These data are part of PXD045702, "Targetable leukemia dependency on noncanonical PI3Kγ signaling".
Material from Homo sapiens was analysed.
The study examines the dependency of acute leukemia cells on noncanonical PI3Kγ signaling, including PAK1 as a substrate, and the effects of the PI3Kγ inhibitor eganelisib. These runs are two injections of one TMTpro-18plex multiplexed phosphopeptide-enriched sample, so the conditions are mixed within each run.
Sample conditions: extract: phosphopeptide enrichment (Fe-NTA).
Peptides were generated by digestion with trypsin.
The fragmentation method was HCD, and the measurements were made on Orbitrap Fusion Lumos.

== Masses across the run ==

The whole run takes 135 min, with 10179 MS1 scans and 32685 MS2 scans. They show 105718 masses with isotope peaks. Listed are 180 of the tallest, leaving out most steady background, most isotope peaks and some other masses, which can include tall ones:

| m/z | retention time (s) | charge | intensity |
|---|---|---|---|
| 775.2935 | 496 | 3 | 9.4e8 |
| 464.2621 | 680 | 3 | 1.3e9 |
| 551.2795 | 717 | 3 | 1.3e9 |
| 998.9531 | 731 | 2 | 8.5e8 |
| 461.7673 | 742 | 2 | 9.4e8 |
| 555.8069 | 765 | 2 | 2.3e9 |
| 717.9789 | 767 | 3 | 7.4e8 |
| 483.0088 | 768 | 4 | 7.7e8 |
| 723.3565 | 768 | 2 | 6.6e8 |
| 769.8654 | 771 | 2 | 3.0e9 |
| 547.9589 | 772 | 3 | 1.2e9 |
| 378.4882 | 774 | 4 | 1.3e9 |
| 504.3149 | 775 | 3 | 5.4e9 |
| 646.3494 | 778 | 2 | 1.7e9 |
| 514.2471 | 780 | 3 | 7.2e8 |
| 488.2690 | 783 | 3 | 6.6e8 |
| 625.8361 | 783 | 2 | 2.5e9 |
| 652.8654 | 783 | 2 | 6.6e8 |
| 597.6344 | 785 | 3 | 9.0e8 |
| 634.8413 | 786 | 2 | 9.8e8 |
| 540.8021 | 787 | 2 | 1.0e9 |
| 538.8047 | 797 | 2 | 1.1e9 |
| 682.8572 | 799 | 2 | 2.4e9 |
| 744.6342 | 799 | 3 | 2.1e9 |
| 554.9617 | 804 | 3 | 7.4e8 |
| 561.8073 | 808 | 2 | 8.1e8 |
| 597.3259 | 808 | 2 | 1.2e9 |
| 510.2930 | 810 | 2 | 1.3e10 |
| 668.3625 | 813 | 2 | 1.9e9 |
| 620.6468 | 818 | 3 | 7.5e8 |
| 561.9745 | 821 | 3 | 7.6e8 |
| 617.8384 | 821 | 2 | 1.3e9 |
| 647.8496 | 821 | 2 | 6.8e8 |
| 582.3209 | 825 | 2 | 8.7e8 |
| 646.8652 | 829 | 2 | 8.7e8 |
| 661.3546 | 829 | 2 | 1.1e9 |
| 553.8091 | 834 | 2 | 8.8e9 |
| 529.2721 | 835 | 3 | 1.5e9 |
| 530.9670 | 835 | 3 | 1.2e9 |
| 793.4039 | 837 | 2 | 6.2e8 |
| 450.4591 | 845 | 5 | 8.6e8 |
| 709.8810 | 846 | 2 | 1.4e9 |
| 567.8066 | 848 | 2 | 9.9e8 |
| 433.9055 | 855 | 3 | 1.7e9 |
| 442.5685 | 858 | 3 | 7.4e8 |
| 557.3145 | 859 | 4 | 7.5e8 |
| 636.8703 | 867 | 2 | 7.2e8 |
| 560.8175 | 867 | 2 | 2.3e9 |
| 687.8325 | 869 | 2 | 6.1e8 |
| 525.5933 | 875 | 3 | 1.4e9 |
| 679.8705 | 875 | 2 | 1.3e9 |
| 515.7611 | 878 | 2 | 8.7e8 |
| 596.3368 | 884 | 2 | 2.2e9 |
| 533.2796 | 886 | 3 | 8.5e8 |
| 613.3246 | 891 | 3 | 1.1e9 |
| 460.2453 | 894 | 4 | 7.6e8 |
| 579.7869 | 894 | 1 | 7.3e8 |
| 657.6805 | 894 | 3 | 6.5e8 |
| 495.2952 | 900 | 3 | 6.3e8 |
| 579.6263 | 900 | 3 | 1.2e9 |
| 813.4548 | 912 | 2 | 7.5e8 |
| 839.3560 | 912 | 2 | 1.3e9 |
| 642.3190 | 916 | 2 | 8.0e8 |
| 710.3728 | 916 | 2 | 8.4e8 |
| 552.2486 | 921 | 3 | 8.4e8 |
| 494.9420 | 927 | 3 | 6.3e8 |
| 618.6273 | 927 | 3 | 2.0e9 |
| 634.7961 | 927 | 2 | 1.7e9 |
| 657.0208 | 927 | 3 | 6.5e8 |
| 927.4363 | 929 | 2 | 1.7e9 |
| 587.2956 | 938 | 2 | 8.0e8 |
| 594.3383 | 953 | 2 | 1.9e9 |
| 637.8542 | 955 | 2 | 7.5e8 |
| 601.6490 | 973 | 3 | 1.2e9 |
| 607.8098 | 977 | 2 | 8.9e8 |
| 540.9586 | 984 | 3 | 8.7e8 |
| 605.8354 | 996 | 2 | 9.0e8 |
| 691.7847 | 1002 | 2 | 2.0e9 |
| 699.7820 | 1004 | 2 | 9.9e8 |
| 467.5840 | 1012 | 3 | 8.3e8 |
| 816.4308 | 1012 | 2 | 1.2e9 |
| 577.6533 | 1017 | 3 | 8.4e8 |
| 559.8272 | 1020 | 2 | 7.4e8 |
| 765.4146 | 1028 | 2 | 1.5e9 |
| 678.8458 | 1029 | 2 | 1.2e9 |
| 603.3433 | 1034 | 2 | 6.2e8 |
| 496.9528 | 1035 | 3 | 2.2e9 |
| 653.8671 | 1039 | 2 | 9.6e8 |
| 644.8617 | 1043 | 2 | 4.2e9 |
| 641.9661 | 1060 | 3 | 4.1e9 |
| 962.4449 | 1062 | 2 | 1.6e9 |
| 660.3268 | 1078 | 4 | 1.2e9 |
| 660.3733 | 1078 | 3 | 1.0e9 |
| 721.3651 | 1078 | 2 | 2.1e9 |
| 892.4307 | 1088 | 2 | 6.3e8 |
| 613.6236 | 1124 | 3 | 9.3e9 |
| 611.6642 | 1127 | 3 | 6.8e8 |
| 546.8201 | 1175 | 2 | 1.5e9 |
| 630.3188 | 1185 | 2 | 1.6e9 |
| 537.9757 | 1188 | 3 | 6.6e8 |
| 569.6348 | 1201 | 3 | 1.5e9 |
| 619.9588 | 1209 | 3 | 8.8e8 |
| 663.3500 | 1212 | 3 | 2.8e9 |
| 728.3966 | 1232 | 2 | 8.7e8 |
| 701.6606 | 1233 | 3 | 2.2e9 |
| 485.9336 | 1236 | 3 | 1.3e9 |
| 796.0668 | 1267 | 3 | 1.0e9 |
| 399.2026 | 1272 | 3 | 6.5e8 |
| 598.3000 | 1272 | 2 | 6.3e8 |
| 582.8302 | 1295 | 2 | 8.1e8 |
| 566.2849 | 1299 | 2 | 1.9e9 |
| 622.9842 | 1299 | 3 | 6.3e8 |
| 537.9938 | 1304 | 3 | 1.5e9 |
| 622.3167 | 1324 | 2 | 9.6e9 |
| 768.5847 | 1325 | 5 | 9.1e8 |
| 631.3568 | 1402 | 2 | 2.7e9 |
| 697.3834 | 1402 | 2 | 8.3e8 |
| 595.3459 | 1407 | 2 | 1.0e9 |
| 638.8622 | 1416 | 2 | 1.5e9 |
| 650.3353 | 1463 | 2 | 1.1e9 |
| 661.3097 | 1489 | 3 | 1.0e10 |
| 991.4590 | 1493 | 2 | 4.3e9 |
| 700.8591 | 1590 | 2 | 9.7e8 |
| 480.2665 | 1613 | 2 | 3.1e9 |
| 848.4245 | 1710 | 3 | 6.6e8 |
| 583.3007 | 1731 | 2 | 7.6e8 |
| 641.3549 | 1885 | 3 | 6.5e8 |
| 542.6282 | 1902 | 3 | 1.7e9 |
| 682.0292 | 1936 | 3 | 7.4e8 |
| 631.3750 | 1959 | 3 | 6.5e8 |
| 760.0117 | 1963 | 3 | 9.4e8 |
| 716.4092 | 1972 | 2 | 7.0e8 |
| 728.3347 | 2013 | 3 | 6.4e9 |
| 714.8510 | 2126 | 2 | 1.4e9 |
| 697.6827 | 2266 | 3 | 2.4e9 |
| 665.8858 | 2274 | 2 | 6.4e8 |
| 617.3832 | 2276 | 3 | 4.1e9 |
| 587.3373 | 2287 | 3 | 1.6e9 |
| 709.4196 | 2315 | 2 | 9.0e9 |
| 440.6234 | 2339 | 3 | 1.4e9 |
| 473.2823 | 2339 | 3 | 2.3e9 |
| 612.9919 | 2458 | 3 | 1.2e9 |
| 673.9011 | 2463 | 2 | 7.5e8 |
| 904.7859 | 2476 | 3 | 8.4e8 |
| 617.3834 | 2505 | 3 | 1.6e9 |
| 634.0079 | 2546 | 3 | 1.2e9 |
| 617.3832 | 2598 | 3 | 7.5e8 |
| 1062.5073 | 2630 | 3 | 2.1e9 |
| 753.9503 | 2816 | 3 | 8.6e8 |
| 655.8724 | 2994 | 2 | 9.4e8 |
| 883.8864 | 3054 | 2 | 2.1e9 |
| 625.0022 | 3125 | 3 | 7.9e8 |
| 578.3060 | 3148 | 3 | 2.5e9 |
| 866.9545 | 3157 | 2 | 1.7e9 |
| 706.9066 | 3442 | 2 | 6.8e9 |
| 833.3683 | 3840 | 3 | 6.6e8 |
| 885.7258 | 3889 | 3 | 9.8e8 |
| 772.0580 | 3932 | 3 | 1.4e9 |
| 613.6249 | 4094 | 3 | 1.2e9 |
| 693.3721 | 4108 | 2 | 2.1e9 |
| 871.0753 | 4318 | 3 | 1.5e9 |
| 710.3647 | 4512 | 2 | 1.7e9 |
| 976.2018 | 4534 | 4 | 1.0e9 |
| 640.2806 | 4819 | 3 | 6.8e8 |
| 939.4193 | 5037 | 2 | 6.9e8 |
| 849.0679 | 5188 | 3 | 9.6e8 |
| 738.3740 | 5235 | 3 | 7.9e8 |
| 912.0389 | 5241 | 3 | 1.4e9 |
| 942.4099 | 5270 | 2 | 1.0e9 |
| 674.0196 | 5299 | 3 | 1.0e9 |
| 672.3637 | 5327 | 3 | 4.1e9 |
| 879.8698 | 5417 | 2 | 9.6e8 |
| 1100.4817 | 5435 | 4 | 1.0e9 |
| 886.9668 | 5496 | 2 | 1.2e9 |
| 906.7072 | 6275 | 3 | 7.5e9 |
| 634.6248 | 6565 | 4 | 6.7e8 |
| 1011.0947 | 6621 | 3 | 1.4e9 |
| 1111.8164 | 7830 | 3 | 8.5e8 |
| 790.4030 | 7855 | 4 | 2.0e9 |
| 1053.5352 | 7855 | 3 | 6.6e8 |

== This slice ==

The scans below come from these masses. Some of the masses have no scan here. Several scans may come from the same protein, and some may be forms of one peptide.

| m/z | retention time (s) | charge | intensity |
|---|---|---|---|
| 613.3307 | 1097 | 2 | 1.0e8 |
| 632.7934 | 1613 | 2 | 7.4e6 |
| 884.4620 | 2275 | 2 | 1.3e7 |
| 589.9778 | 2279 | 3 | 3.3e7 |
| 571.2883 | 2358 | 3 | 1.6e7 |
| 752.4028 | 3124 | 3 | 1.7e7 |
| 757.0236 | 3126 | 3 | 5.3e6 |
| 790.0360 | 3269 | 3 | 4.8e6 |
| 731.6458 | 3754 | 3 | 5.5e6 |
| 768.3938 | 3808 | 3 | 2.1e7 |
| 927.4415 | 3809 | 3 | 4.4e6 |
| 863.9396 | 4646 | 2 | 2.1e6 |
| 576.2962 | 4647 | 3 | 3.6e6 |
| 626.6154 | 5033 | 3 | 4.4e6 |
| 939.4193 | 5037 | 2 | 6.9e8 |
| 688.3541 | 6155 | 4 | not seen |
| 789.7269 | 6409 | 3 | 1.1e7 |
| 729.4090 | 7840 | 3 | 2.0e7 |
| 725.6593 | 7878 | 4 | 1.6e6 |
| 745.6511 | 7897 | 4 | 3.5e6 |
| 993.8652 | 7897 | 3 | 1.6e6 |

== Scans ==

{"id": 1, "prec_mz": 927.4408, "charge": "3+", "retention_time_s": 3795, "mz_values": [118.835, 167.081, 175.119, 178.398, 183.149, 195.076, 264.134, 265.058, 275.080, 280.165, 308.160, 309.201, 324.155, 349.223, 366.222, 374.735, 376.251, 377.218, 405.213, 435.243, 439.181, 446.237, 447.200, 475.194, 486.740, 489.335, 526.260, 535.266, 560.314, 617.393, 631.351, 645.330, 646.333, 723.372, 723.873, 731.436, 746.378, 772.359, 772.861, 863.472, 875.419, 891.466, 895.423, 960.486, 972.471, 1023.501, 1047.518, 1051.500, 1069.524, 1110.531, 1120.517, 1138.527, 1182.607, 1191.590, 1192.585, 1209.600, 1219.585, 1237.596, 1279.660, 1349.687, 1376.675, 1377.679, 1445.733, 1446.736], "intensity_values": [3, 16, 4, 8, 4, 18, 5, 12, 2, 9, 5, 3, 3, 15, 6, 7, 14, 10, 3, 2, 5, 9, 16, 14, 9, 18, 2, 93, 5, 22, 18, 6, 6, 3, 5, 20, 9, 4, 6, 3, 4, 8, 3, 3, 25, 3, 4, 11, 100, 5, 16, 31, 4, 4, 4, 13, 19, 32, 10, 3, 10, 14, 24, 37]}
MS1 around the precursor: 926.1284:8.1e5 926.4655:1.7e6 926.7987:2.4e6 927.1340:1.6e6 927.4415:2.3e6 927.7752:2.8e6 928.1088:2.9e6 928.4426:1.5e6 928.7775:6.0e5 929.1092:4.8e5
Explained peaks: 175.119 (y1), 560.314 (y6), 631.351 (y7), 746.378 (y8), 875.419 (y9), 972.471 (y10), 486.740 (y10++), 1069.524 (y11), 535.266 (y11++), 1182.607 (y12), 1279.660 (y13), 772.359 (y15++), 376.251 (b1), 489.335 (b2), 617.393 (b3), 731.436 (b4), 891.466 (b5), 1051.500 (b6), 1138.527 (b7), 1237.596 (b8), 526.260 (y11-H2O++), 1445.733 (y15-H3PO4), 723.372 (y15-H3PO4++), 1120.517 (b7-H2O), 1219.585 (b8-H2O), 863.472 (a5), 1023.501 (a6), 1110.531 (a7), 1209.600 (a8), 265.058 (int(PS(ph))), 275.080 (int(NC(cam))), 324.155 (int(PPE)), 439.181 (int(PPED)), 475.194 (int(PS(ph)PL)), 772.861 (y15++ 13C), 1446.736 (y15-H3PO4 13C)
Putative peptide: (tmtpro)-ALQNC(cam)C(cam)SVPS(ph)PLPPEDAGTGGLR (firm, 99%)

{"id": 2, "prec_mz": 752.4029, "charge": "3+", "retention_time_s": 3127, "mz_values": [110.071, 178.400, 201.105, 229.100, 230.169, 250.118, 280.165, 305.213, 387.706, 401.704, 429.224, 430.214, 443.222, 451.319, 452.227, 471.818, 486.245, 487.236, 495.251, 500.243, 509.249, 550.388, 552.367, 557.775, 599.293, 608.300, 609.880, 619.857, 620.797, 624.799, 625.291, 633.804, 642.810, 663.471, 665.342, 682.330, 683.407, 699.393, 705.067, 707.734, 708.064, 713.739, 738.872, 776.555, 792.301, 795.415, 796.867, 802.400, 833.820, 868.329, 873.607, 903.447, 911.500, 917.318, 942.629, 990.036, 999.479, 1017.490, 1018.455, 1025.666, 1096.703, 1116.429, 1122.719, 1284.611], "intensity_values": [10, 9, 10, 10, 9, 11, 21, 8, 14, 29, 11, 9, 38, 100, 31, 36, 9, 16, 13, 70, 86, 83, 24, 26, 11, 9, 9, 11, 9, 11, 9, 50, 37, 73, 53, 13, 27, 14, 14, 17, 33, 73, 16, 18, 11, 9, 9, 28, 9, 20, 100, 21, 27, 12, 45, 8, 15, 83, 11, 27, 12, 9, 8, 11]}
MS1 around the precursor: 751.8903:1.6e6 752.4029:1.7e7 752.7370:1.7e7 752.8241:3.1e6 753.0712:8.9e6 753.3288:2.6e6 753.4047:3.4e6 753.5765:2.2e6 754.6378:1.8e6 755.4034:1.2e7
Explained peaks: 451.319 (y1), 550.388 (y2), 663.471 (y3), 776.555 (y4), 873.607 (y5), 619.857 (y8++), 665.342 (b4), 802.400 (b5), 401.704 (b5++), 903.447 (b6), 452.227 (b6++), 1017.490 (b7), 509.249 (b7++), 557.775 (b8++), 608.300 (b9++), 796.867 (b12++), 942.629 (y6-H3PO4), 471.818 (y6-H3PO4++), 443.222 (b6-H2O++), 999.479 (b7-H2O), 500.243 (b7-H2O++), 599.293 (b9-H2O++), 1284.611 (b10-H3PO4), 642.810 (b10-H3PO4++), 110.071 (imm. H), 305.213 (tag ion)
Putative peptide: (tmtpro)-TGSDHTNPTS(ph)PLLVK(tmtpro) (firm, 98%)

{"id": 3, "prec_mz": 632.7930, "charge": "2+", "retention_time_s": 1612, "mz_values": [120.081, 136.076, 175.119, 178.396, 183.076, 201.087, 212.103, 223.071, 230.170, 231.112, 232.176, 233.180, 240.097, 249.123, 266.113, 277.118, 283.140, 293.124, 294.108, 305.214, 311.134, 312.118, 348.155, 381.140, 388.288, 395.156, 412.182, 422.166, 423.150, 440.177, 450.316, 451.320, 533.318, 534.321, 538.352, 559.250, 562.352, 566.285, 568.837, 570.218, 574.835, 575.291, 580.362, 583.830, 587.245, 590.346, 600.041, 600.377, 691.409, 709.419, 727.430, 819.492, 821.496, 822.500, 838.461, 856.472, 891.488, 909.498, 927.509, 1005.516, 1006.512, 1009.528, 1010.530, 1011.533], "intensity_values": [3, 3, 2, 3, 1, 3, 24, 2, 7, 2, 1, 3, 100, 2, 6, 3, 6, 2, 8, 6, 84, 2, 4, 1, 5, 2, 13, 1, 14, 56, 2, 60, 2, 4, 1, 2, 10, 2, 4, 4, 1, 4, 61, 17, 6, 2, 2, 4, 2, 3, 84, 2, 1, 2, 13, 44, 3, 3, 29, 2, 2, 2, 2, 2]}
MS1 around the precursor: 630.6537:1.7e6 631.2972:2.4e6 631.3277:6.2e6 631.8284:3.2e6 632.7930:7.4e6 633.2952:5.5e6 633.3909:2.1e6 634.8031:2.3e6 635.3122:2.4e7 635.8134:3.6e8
Explained peaks: 451.320 (y1), 580.362 (y2), 727.430 (y3), 856.472 (y4), 927.509 (y5), 562.352 (y2-H2O), 709.419 (y3-H2O), 838.461 (y4-H2O), 909.498 (y5-H2O), 240.097 (b2-H3PO4), 311.134 (b3-H3PO4), 440.177 (b4-H3PO4), 587.245 (b5-H3PO4), 183.076 (int(AE-H2O)), 201.087 (int(AE)), 249.123 (int(EF-CO)), 277.118 (int(EF)), 348.155 (int(AEF)), 120.081 (imm. F), 305.214 (tag ion)
Putative peptide: (ac)-S(ph)QAEFEK(tmtpro) (firm, 99%)

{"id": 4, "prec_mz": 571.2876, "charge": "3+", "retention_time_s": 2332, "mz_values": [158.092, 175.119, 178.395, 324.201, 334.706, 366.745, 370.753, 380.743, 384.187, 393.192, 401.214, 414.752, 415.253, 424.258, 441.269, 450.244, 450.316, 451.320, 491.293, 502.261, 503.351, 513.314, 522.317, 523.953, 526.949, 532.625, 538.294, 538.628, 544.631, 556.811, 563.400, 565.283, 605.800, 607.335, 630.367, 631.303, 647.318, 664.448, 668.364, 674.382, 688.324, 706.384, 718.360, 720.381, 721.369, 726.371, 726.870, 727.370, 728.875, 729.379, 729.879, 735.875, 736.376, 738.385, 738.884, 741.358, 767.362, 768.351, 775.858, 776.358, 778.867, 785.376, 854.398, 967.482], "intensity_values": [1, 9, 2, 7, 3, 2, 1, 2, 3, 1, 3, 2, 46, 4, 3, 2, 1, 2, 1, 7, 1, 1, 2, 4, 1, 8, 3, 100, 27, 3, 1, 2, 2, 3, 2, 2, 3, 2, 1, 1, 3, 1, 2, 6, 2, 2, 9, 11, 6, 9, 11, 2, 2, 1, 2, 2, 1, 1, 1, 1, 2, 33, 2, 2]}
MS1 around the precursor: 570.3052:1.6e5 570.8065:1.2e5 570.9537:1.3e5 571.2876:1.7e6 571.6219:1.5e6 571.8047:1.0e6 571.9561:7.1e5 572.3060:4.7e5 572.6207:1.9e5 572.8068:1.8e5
Explained peaks: 175.119 (y1), 401.214 (y3), 502.261 (y4), 631.303 (y5), 688.324 (y6), 785.376 (y7), 393.192 (y7++), 491.293 (b1), 324.201 (b2++), 380.743 (b3++), 605.800 (b7++), 158.092 (y1-NH3), 384.187 (y3-NH3), 767.362 (y7-H2O), 768.351 (y7-NH3), 854.398 (y8-H3PO4), 967.482 (y9-H3PO4), 630.367 (b2-NH3), 415.253 (b4-H3PO4++), 556.811 (b7-H3PO4++), 607.335 (b8-H3PO4++), 647.318 (b8-H2O++), 720.381 (b10-H3PO4++), 538.628 (parent-H3PO4+++), 565.283 (parent-H2O+++)
Putative peptide: (tmtpro)-WRLS(ph)PGETPER (firm, 99%)

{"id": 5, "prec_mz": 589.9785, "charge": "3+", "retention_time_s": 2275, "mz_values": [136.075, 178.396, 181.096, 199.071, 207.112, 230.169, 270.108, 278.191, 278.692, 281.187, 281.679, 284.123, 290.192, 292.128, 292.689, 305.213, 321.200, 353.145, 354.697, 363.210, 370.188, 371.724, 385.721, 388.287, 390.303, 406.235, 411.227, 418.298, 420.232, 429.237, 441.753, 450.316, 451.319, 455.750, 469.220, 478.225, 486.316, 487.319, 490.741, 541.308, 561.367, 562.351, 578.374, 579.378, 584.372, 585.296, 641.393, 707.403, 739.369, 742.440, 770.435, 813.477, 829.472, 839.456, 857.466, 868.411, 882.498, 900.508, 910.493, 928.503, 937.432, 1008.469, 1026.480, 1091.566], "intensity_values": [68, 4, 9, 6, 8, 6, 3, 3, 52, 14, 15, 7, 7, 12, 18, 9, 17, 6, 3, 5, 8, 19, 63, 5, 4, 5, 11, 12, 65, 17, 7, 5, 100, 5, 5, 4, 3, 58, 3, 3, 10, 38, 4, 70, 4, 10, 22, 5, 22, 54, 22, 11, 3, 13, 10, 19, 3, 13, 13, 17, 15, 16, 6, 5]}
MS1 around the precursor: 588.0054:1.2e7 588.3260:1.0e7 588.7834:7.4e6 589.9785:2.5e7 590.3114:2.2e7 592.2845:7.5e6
Explained peaks: 451.319 (y1), 579.378 (y2), 290.192 (y2++), 742.440 (y3), 371.724 (y3++), 813.477 (y4), 900.508 (y5), 418.298 (b1), 585.296 (b2), 739.369 (b4), 868.411 (b5), 1026.480 (b7), 561.367 (y2-H2O), 562.351 (y2-NH3), 281.679 (y2-NH3++), 363.210 (y3-NH3++), 882.498 (y5-H2O), 441.753 (y5-H2O++), 487.319 (b2-H3PO4), 584.372 (b3-H3PO4), 641.393 (b4-H3PO4), 770.435 (b5-H3PO4), 857.466 (b6-H3PO4), 937.432 (b6-H2O), 928.503 (b7-H3PO4), 1008.469 (b7-H2O), 1091.566 (b8-H3PO4), 390.303 (a1), 284.123 (int(PGE)), 292.128 (int(YQ)), 136.075 (imm. Y), 305.213 (tag ion)
Putative peptide: (tmtpro)-LS(ph)PGESAYQK(tmtpro) (firm, 99%)

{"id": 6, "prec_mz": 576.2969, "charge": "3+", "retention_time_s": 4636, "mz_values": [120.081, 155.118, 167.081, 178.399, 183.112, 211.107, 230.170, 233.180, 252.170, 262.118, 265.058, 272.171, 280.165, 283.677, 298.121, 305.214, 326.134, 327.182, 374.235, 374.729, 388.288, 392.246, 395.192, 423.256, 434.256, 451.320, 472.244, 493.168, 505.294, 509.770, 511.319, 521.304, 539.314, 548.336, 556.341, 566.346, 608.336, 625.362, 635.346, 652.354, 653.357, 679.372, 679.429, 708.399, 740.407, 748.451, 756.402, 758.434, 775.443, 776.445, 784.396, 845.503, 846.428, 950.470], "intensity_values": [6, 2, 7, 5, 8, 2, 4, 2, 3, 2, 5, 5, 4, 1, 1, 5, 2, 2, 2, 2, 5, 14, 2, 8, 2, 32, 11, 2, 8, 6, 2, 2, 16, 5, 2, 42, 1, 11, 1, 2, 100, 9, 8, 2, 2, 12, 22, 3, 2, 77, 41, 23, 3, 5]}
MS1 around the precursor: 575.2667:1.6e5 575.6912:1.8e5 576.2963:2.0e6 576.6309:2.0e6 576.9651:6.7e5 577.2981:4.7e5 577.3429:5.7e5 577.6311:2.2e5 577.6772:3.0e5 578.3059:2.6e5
Explained peaks: 451.320 (y1), 566.346 (y2), 283.677 (y2++), 679.429 (y3), 846.428 (y4), 472.244 (y5++), 392.246 (b1), 539.314 (b2), 653.357 (b3), 784.396 (b4), 548.336 (y2-H2O), 748.451 (y4-H3PO4), 374.729 (y4-H3PO4++), 845.503 (y5-H3PO4), 423.256 (y5-H3PO4++), 521.304 (b2-H2O), 635.346 (b3-H2O), 950.470 (b6-H3PO4), 511.319 (a2), 625.362 (a3), 756.402 (a4), 262.118 (int(FN)), 265.058 (int(PS(ph))), 493.168 (int(PS(ph)LD)), 120.081 (imm. F), 305.214 (tag ion)
Putative peptide: (tmtpro)-SFNMPS(ph)LDK(tmtpro) (firm, 99%)

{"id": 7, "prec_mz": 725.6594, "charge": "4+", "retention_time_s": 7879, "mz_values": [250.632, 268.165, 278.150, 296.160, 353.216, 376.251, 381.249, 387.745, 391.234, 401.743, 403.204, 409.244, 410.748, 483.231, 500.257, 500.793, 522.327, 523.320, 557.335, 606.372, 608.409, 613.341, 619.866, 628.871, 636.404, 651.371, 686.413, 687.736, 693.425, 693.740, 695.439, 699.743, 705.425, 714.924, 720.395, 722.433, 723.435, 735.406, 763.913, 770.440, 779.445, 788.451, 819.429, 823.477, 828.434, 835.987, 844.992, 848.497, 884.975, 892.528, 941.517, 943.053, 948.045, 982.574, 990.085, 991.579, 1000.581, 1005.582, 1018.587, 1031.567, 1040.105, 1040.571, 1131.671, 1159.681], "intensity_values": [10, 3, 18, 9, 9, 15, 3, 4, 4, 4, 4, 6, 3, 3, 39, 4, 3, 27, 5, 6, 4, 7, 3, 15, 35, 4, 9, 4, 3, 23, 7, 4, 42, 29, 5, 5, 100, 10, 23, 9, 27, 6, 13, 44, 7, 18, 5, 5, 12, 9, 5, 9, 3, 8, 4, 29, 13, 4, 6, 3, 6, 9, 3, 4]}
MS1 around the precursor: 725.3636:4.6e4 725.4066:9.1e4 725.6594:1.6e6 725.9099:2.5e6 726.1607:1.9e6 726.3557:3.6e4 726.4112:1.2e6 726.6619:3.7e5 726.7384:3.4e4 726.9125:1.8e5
Explained peaks: 403.204 (y5), 500.257 (y6), 250.632 (y6++), 613.341 (y7), 823.477 (y9), 735.406 (y14++), 763.913 (y15++), 828.434 (y16++), 884.975 (y17++), 941.517 (y18++), 1040.571 (y20++), 376.251 (b1), 523.320 (b2), 636.404 (b3), 723.435 (b4), 1018.587 (b7), 1131.671 (b8), 483.231 (y6-NH3), 1005.582 (y11-H3PO4), 686.413 (y14-H3PO4++), 714.924 (y15-H3PO4++), 779.445 (y16-H3PO4++), 819.429 (y16-H2O++), 835.987 (y17-H3PO4++), 892.528 (y18-H3PO4++), 943.053 (y19-H3PO4++), 991.579 (y20-H3PO4++), 1031.567 (y20-H2O++), 1040.105 (y21-H3PO4++), 705.425 (b4-H2O), 1000.581 (b7-H2O), 990.085 (b16-H3PO4++), 608.409 (a3), 695.439 (a4), 268.165 (int(GPL)), 278.150 (int(PPT-H2O)), 296.160 (int(PPT)), 381.249 (int(LLPG)), 409.244 (int(PPTL)), 522.327 (int(PPTLL)), 651.371 (int(PPTLLE))
Putative peptide: (tmtpro)-AFLSPPTLLEGPLRLS(ph)PLLPGGGGR (firm, 99%)

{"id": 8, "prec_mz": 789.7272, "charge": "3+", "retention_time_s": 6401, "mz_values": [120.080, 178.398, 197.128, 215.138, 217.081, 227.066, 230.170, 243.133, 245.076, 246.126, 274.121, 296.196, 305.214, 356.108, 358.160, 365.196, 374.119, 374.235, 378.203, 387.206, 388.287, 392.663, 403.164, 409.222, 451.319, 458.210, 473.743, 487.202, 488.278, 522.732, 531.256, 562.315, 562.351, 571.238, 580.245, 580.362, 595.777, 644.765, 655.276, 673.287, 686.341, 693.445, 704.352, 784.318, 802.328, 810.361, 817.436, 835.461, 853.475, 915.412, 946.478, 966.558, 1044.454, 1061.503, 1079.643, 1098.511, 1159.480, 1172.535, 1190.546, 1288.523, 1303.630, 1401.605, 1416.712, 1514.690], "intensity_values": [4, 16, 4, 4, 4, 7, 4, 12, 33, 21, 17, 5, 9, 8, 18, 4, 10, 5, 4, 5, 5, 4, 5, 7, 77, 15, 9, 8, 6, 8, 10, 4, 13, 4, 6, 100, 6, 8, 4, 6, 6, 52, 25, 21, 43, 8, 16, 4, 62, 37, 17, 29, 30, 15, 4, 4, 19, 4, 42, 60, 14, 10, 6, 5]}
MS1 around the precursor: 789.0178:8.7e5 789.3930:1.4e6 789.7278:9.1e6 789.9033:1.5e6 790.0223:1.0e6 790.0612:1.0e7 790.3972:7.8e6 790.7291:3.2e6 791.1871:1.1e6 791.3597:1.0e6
Explained peaks: 451.319 (y1), 580.362 (y2), 693.445 (y3), 853.475 (y4), 966.558 (y5), 1079.643 (y6), 673.287 (b3), 802.328 (b4), 915.412 (b5), 1044.454 (b6), 1159.480 (b7), 1288.523 (b8), 1401.605 (b9), 1514.690 (b10), 562.351 (y2-H2O), 835.461 (y4-H2O), 488.278 (b2-H3PO4), 655.276 (b3-H2O), 704.352 (b4-H3PO4), 784.318 (b4-H2O), 817.436 (b5-H3PO4), 946.478 (b6-H3PO4), 1061.503 (b7-H3PO4), 1190.546 (b8-H3PO4), 1303.630 (b9-H3PO4), 1416.712 (b10-H3PO4), 215.138 (int(EL-CO)), 217.081 (int(SE)), 227.066 (int(ED-H2O)), 243.133 (int(EL)), 245.076 (int(ED)), 246.126 (int(LC(cam)-CO)), 274.121 (int(LC(cam))), 356.108 (int(EDE-H2O)), 358.160 (int(LED)), 374.119 (int(EDE)), 387.206 (int(ILC(cam))), 403.164 (int(C(cam)LE)), 487.202 (int(ELED)), 305.214 (tag ion)
Putative peptide: (tmtpro)-S(ph)NSELEDEILC(cam)LEK(tmtpro) (firm, 99%)

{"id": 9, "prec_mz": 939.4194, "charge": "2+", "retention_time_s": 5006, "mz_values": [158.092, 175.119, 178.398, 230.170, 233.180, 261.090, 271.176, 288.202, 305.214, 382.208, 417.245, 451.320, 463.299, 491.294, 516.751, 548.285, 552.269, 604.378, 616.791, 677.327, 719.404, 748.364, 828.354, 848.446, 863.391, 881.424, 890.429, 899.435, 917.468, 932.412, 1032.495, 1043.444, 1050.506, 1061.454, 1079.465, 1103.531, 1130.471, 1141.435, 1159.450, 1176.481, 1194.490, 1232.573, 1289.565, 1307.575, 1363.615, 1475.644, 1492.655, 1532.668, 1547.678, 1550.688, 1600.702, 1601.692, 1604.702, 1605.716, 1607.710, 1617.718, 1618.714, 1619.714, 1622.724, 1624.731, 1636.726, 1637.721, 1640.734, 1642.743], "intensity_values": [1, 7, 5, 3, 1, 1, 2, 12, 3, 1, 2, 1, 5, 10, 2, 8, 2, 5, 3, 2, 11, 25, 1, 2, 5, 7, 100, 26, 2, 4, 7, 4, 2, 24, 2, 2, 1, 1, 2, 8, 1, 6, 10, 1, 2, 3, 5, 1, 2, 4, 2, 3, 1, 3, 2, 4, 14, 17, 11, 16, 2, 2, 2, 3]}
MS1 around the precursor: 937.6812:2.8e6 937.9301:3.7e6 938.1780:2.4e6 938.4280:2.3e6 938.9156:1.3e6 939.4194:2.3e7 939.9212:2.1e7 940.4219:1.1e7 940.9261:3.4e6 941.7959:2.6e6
Explained peaks: 175.119 (y1), 288.202 (y2), 417.245 (y3), 548.285 (y4), 677.327 (y5), 748.364 (y6), 863.391 (y7), 491.294 (b1), 604.378 (b2), 719.404 (b3), 848.446 (b4), 1130.471 (b6), 158.092 (y1-NH3), 271.176 (y2-NH3), 932.412 (y8-H3PO4), 1061.454 (y9-H3PO4), 1176.481 (y10-H3PO4), 1289.565 (y11-H3PO4), 917.468 (b5-H3PO4), 1032.495 (b6-H3PO4), 1103.531 (b7-H3PO4), 1232.573 (b8-H3PO4), 1363.615 (b9-H3PO4), 1492.655 (b10-H3PO4), 463.299 (a1), 890.429 (parent-H3PO4++), 261.090 (int(EM)), 305.214 (tag ion)
Putative peptide: (tmtpro)-WLDES(ph)DAEMELR (firm, 99%)

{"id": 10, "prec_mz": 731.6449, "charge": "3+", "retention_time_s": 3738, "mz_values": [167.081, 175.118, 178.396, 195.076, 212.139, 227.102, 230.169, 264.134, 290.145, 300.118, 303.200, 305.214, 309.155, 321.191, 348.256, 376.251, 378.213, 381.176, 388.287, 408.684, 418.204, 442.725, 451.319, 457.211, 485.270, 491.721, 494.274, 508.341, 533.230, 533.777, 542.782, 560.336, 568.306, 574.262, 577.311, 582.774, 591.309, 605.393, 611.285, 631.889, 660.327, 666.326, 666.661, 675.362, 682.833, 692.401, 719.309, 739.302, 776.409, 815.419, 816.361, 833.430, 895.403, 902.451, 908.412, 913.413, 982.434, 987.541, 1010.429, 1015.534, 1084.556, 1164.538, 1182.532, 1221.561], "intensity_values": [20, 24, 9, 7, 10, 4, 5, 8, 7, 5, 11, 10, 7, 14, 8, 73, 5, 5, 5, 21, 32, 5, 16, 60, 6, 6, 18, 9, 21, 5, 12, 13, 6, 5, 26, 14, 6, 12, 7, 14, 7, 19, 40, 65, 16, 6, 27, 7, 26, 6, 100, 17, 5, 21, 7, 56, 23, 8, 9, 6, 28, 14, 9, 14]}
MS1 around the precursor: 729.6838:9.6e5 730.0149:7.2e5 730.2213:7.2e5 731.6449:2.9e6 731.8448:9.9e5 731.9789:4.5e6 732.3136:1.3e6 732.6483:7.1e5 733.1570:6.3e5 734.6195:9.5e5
Explained peaks: 175.118 (y1), 290.145 (y2), 418.204 (y3), 533.230 (y4), 719.309 (y5), 816.361 (y6), 408.684 (y6++), 913.413 (y7), 457.211 (y7++), 376.251 (b1), 560.336 (b3), 675.362 (b4), 776.409 (b5), 833.430 (b6), 895.403 (y7-H2O), 491.721 (y8-H3PO4++), 815.419 (b6-H2O), 902.451 (b7-H3PO4), 1015.534 (b8-H3PO4), 1182.532 (b9-H3PO4), 348.256 (a1), 300.118 (int(PSD)), 739.302 (int(PPWDQD)), 305.214 (tag ion)
Putative peptide: (tmtpro)-APSDTGS(ph)LS(ph)PPWDQDR (firm, 99%)

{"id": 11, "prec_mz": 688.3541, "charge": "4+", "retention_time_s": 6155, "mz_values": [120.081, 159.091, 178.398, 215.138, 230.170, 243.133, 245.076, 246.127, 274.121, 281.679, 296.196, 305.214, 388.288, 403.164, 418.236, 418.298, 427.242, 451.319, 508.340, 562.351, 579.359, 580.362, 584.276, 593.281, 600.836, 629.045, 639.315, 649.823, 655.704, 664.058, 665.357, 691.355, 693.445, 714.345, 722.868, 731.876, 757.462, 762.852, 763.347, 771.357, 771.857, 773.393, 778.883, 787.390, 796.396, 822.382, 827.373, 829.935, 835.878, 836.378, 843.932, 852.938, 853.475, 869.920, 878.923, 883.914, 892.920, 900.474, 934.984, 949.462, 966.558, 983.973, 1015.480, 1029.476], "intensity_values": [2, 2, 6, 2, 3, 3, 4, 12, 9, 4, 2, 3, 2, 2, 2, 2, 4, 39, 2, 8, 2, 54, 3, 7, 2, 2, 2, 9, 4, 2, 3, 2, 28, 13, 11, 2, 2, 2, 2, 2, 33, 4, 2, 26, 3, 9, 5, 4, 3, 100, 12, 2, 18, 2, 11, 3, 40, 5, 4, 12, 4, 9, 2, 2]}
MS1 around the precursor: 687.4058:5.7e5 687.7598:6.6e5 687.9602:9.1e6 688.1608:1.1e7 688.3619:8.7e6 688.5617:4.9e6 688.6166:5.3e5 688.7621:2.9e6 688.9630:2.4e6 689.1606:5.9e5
Compared with scan 8, the neutral mass is about 383.23 Da heavier. Shared peaks include that scan's y1, y2, y3, y4 and y5.
Explained peaks: 451.319 (y1), 580.362 (y2), 693.445 (y3), 853.475 (y4), 427.242 (y4++), 966.558 (y5), 418.298 (b1), 593.281 (b7++), 649.823 (b8++), 714.345 (b9++), 771.857 (b10++), 836.378 (b11++), 892.920 (b12++), 949.462 (b13++), 1029.476 (b14++), 562.351 (y2-H2O), 281.679 (y2-H2O++), 418.236 (y4-H2O++), 757.462 (b4-H2O), 584.276 (b7-H2O++), 600.836 (b8-H3PO4++), 665.357 (b9-H3PO4++), 722.868 (b10-H3PO4++), 762.852 (b10-H2O++), 763.347 (b10-NH3++), 787.390 (b11-H3PO4++), 827.373 (b11-H2O++), 843.932 (b12-H3PO4++), 883.914 (b12-H2O++), 900.474 (b13-H3PO4++), 215.138 (int(EL-CO)), 243.133 (int(EL)), 245.076 (int(ED)), 246.127 (int(LC(cam)-CO)), 274.121 (int(LC(cam))), 403.164 (int(C(cam)LE)), 305.214 (tag ion)
Putative peptide: (tmtpro)-LNRSNS(ph)ELEDEILC(cam)LEK(tmtpro) (tentative, 60%) / (tmtpro)-LNRS(ph)NSELEDEILC(cam)LEK(tmtpro) (tentative, 40%)

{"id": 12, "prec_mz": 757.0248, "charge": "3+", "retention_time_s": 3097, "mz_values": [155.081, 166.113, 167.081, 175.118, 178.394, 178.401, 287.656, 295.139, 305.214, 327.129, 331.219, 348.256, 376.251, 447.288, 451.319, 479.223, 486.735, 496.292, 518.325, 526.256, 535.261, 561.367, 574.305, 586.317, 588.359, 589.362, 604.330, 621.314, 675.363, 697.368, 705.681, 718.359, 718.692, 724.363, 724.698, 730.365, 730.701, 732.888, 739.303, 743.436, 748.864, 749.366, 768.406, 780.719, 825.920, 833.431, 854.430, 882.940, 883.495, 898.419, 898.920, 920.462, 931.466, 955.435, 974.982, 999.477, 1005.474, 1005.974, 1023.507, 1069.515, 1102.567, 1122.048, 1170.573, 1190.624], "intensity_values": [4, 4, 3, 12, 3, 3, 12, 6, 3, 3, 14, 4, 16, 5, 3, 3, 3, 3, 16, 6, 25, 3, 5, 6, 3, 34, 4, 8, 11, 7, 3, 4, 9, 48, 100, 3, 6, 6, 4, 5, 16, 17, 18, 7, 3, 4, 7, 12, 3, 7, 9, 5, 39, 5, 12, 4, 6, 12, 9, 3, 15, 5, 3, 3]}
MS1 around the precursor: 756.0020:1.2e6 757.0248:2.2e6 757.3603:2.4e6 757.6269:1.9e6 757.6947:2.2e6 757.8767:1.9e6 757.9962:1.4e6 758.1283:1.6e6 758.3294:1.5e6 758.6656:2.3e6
Relative to scan 10, this peptide measures about 76.14 Da heavier. Recurring here: scan 10's b1, b4, b6 and y1.
Explained peaks: 175.118 (y1), 331.219 (y2), 166.113 (y2++), 574.305 (y4), 287.656 (y4++), 486.735 (y7++), 1069.515 (y8), 535.261 (y8++), 376.251 (b1), 675.363 (b4), 833.431 (b6), 920.462 (b7), 955.435 (y7-NH3), 526.256 (y8-H2O++), 748.864 (y13-H3PO4++), 898.419 (y16-H3PO4++), 1102.567 (b9-H3PO4), 348.256 (a1), 724.363 (parent-H3PO4+++), 739.303 (int(PPWDQD)), 305.214 (tag ion), 724.698 (parent-H3PO4+++ 13C), 749.366 (y13-H3PO4++ 13C), 898.920 (y16-H3PO4++ 13C)
Putative peptide: (tmtpro)-APSDTGSLS(ph)PPWDQDRR (firm, 98%)

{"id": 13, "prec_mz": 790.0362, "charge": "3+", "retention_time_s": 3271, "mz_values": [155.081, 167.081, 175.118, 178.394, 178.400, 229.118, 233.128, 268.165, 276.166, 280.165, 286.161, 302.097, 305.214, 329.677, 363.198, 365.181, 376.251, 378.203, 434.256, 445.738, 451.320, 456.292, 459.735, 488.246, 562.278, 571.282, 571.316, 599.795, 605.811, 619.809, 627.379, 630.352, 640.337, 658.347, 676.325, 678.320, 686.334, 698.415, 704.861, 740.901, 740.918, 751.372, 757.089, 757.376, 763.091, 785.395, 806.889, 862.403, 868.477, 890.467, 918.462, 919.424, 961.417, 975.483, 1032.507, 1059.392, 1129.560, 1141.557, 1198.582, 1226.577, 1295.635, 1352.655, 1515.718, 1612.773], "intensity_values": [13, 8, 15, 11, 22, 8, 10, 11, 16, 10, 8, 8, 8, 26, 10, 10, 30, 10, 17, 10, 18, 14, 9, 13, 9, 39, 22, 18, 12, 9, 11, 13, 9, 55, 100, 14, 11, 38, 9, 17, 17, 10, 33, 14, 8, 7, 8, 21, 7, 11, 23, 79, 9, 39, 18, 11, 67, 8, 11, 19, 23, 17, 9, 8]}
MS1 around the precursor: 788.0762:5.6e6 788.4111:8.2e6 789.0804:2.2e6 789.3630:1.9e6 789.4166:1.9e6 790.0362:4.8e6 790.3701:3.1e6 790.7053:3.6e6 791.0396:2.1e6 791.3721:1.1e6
Explained peaks: 175.118 (y1), 276.166 (y2), 676.325 (y6), 862.403 (y7), 919.424 (y8), 1032.507 (y9), 1129.560 (y10), 434.256 (b1), 571.316 (b2), 286.161 (b2++), 658.347 (b3), 329.677 (b3++), 378.203 (b4++), 918.462 (b5), 459.735 (b5++), 975.483 (b6), 488.246 (b6++), 1198.582 (y11-H3PO4), 599.795 (y11-H3PO4++), 1295.635 (y12-H3PO4), 1352.655 (y13-H3PO4), 1515.718 (y14-H3PO4), 1612.773 (y15-H3PO4), 806.889 (y15-H3PO4++), 640.337 (b3-H2O), 1141.557 (b8-H3PO4), 571.282 (b8-H3PO4++), 619.809 (b9-H3PO4++), 704.861 (b11-H3PO4++), 630.352 (a3), 890.467 (a5), 757.376 (parent-H3PO4+++), 155.081 (int(GP)), 268.165 (int(PLG)), 305.214 (tag ion)
Putative peptide: (tmtpro)-EHSPYGPS(ph)PLGWPSSETR (firm, 99%)

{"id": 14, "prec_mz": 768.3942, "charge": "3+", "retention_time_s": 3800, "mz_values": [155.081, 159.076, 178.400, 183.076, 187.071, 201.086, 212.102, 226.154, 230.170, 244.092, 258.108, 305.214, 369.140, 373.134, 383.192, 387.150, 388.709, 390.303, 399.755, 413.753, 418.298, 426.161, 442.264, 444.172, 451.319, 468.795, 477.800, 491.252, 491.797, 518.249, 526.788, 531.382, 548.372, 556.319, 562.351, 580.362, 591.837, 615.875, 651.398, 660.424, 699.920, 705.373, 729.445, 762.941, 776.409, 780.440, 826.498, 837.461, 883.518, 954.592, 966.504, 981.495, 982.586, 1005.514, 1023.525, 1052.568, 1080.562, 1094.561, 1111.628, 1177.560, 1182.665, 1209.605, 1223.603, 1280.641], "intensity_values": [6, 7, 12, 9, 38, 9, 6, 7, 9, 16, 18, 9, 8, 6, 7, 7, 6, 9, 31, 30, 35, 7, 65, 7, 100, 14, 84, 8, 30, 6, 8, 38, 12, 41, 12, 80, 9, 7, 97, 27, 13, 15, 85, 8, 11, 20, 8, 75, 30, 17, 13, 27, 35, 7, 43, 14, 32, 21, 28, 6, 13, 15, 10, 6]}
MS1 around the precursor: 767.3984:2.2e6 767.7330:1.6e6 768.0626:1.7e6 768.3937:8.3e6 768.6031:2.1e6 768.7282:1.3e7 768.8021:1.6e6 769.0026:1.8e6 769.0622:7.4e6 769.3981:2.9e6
Explained peaks: 451.319 (y1), 580.362 (y2), 651.398 (y3), 780.440 (y4), 837.461 (y5), 966.504 (y6), 1023.525 (y7), 1094.561 (y8), 1223.603 (y9), 418.298 (b1), 531.382 (b2), 660.424 (b3), 981.495 (b6), 1080.562 (b7), 1209.605 (b8), 1280.641 (b9), 562.351 (y2-H2O), 1005.514 (y7-H2O), 729.445 (b4-H3PO4), 826.498 (b5-H3PO4), 883.518 (b6-H3PO4), 982.586 (b7-H3PO4), 1111.628 (b8-H3PO4), 1182.665 (b9-H3PO4), 390.303 (a1), 1052.568 (a7), 155.081 (int(PG)), 159.076 (int(GE-CO)), 183.076 (int(EA-H2O)), 187.071 (int(GE)), 201.086 (int(EA)), 244.092 (int(GEG)), 258.108 (int(EAG)), 373.134 (int(GEGE)), 383.192 (int(PGVE)), 387.150 (int(EAGE)), 305.214 (tag ion)
Putative peptide: (tmtpro)-LLES(ph)PGVEAGEGEAEK(tmtpro) (firm, 99%)

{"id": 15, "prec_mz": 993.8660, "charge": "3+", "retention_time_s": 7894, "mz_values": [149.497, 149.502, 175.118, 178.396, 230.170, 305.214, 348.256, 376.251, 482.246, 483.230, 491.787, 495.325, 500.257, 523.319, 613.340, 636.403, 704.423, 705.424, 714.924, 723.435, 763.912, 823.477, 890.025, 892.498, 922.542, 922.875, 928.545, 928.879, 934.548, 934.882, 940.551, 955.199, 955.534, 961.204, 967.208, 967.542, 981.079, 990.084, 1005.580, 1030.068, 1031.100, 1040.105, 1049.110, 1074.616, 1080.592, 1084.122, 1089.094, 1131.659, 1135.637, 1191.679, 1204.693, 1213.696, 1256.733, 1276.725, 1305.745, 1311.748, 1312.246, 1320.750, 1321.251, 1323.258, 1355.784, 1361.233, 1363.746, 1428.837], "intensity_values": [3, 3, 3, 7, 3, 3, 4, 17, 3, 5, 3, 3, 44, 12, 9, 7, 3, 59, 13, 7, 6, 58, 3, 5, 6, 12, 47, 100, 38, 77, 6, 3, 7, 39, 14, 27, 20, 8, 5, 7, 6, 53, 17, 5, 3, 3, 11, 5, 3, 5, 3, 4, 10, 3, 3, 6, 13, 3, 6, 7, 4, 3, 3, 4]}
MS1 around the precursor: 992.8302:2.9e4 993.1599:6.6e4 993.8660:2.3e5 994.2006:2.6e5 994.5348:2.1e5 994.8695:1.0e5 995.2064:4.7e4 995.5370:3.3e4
Relative to scan 7, the neutral mass is about 79.97 Da heavier. Shared peaks include scan 7's b1, b2, b3, y6, y7, y9 and y15++.
Explained peaks: 175.118 (y1), 500.257 (y6), 613.340 (y7), 823.477 (y9), 763.912 (y15++), 1089.094 (y21++), 376.251 (b1), 523.319 (b2), 636.403 (b3), 483.230 (y6-NH3), 892.498 (y10-H3PO4), 1005.580 (y11-H3PO4), 1428.837 (y15-H3PO4), 714.924 (y15-H3PO4++), 1040.105 (y21-H3PO4++), 705.424 (b4-H3PO4), 1355.784 (b10-H3PO4), 890.025 (b14-H3PO4++), 1030.068 (b16-H3PO4++), 1191.679 (b19-H3PO4++), 348.256 (a1), 495.325 (a2), 961.204 (parent-H3PO4+++), 305.214 (tag ion)
Putative peptide: (tmtpro)-AFLS(ph)PPTLLEGPLRLS(ph)PLLPGGGGR (good, 90%)

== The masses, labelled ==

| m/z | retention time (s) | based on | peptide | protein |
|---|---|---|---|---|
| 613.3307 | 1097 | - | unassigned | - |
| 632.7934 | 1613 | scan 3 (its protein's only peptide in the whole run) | (ac)-S(ph)QAEFEK(tmtpro) | DBI (rests on one peptide) |
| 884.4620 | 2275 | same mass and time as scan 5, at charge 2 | (tmtpro)-LS(ph)PGESAYQK(tmtpro) | PPP1R18 |
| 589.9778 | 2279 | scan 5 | (tmtpro)-LS(ph)PGESAYQK(tmtpro) | PPP1R18 |
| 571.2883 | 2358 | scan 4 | (tmtpro)-WRLS(ph)PGETPER | PPP1R18 |
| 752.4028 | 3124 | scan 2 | (tmtpro)-TGSDHTNPTS(ph)PLLVK(tmtpro) | REPS1 |
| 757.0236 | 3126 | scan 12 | (tmtpro)-APSDTGSLS(ph)PPWDQDRR | MIA2 |
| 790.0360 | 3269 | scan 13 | (tmtpro)-EHSPYGPS(ph)PLGWPSSETR | MIA2 |
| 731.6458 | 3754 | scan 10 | (tmtpro)-APSDTGS(ph)LS(ph)PPWDQDR | MIA2 |
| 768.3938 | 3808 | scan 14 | (tmtpro)-LLES(ph)PGVEAGEGEAEK(tmtpro) | PPP1R18 |
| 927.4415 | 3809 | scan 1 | (tmtpro)-ALQNC(cam)C(cam)SVPS(ph)PLPPEDAGTGGLR | PPP1R18 |
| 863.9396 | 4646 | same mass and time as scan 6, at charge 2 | (tmtpro)-SFNMPS(ph)LDK(tmtpro) | MIA2 (or a close relative) |
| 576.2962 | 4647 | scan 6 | (tmtpro)-SFNMPS(ph)LDK(tmtpro) | MIA2 (or a close relative) |
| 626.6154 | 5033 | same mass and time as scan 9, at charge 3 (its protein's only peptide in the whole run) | (tmtpro)-WLDES(ph)DAEMELR | HACD3 (rests on one peptide) |
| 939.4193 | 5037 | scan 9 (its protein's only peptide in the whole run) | (tmtpro)-WLDES(ph)DAEMELR | HACD3 (rests on one peptide) |
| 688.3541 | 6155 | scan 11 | (tmtpro)-LNRSNS(ph)ELEDEILC(cam)LEK(tmtpro) (site uncertain) | MIA2 (or a close relative) |
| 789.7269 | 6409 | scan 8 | (tmtpro)-S(ph)NSELEDEILC(cam)LEK(tmtpro) | MIA2 (or a close relative) |
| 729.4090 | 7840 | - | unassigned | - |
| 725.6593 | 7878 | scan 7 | (tmtpro)-AFLSPPTLLEGPLRLS(ph)PLLPGGGGR | MIA2 |
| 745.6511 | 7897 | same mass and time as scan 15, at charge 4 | (tmtpro)-AFLS(ph)PPTLLEGPLRLS(ph)PLLPGGGGR | MIA2 |
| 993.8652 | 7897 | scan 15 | (tmtpro)-AFLS(ph)PPTLLEGPLRLS(ph)PLLPGGGGR | MIA2 |

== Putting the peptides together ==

- Scans 1, 4, 5 and 14: 4 peptides of Phostensin (PPP1R18, Q6NYC8). These scans cover residues 192-202, 223-232, 365-380 and 392-414 of its 613 residues.
- Scans 6, 7, 8, 10, 11, 12, 13 and 15: 7 peptides of Melanoma inhibitory activity protein 2 (MIA2, Q96PC5). These scans cover residues 742-758, 1123-1165, 1196-1212 and 1250-1258 of its 1412 residues. 3 of the peptides could also come from a close relative.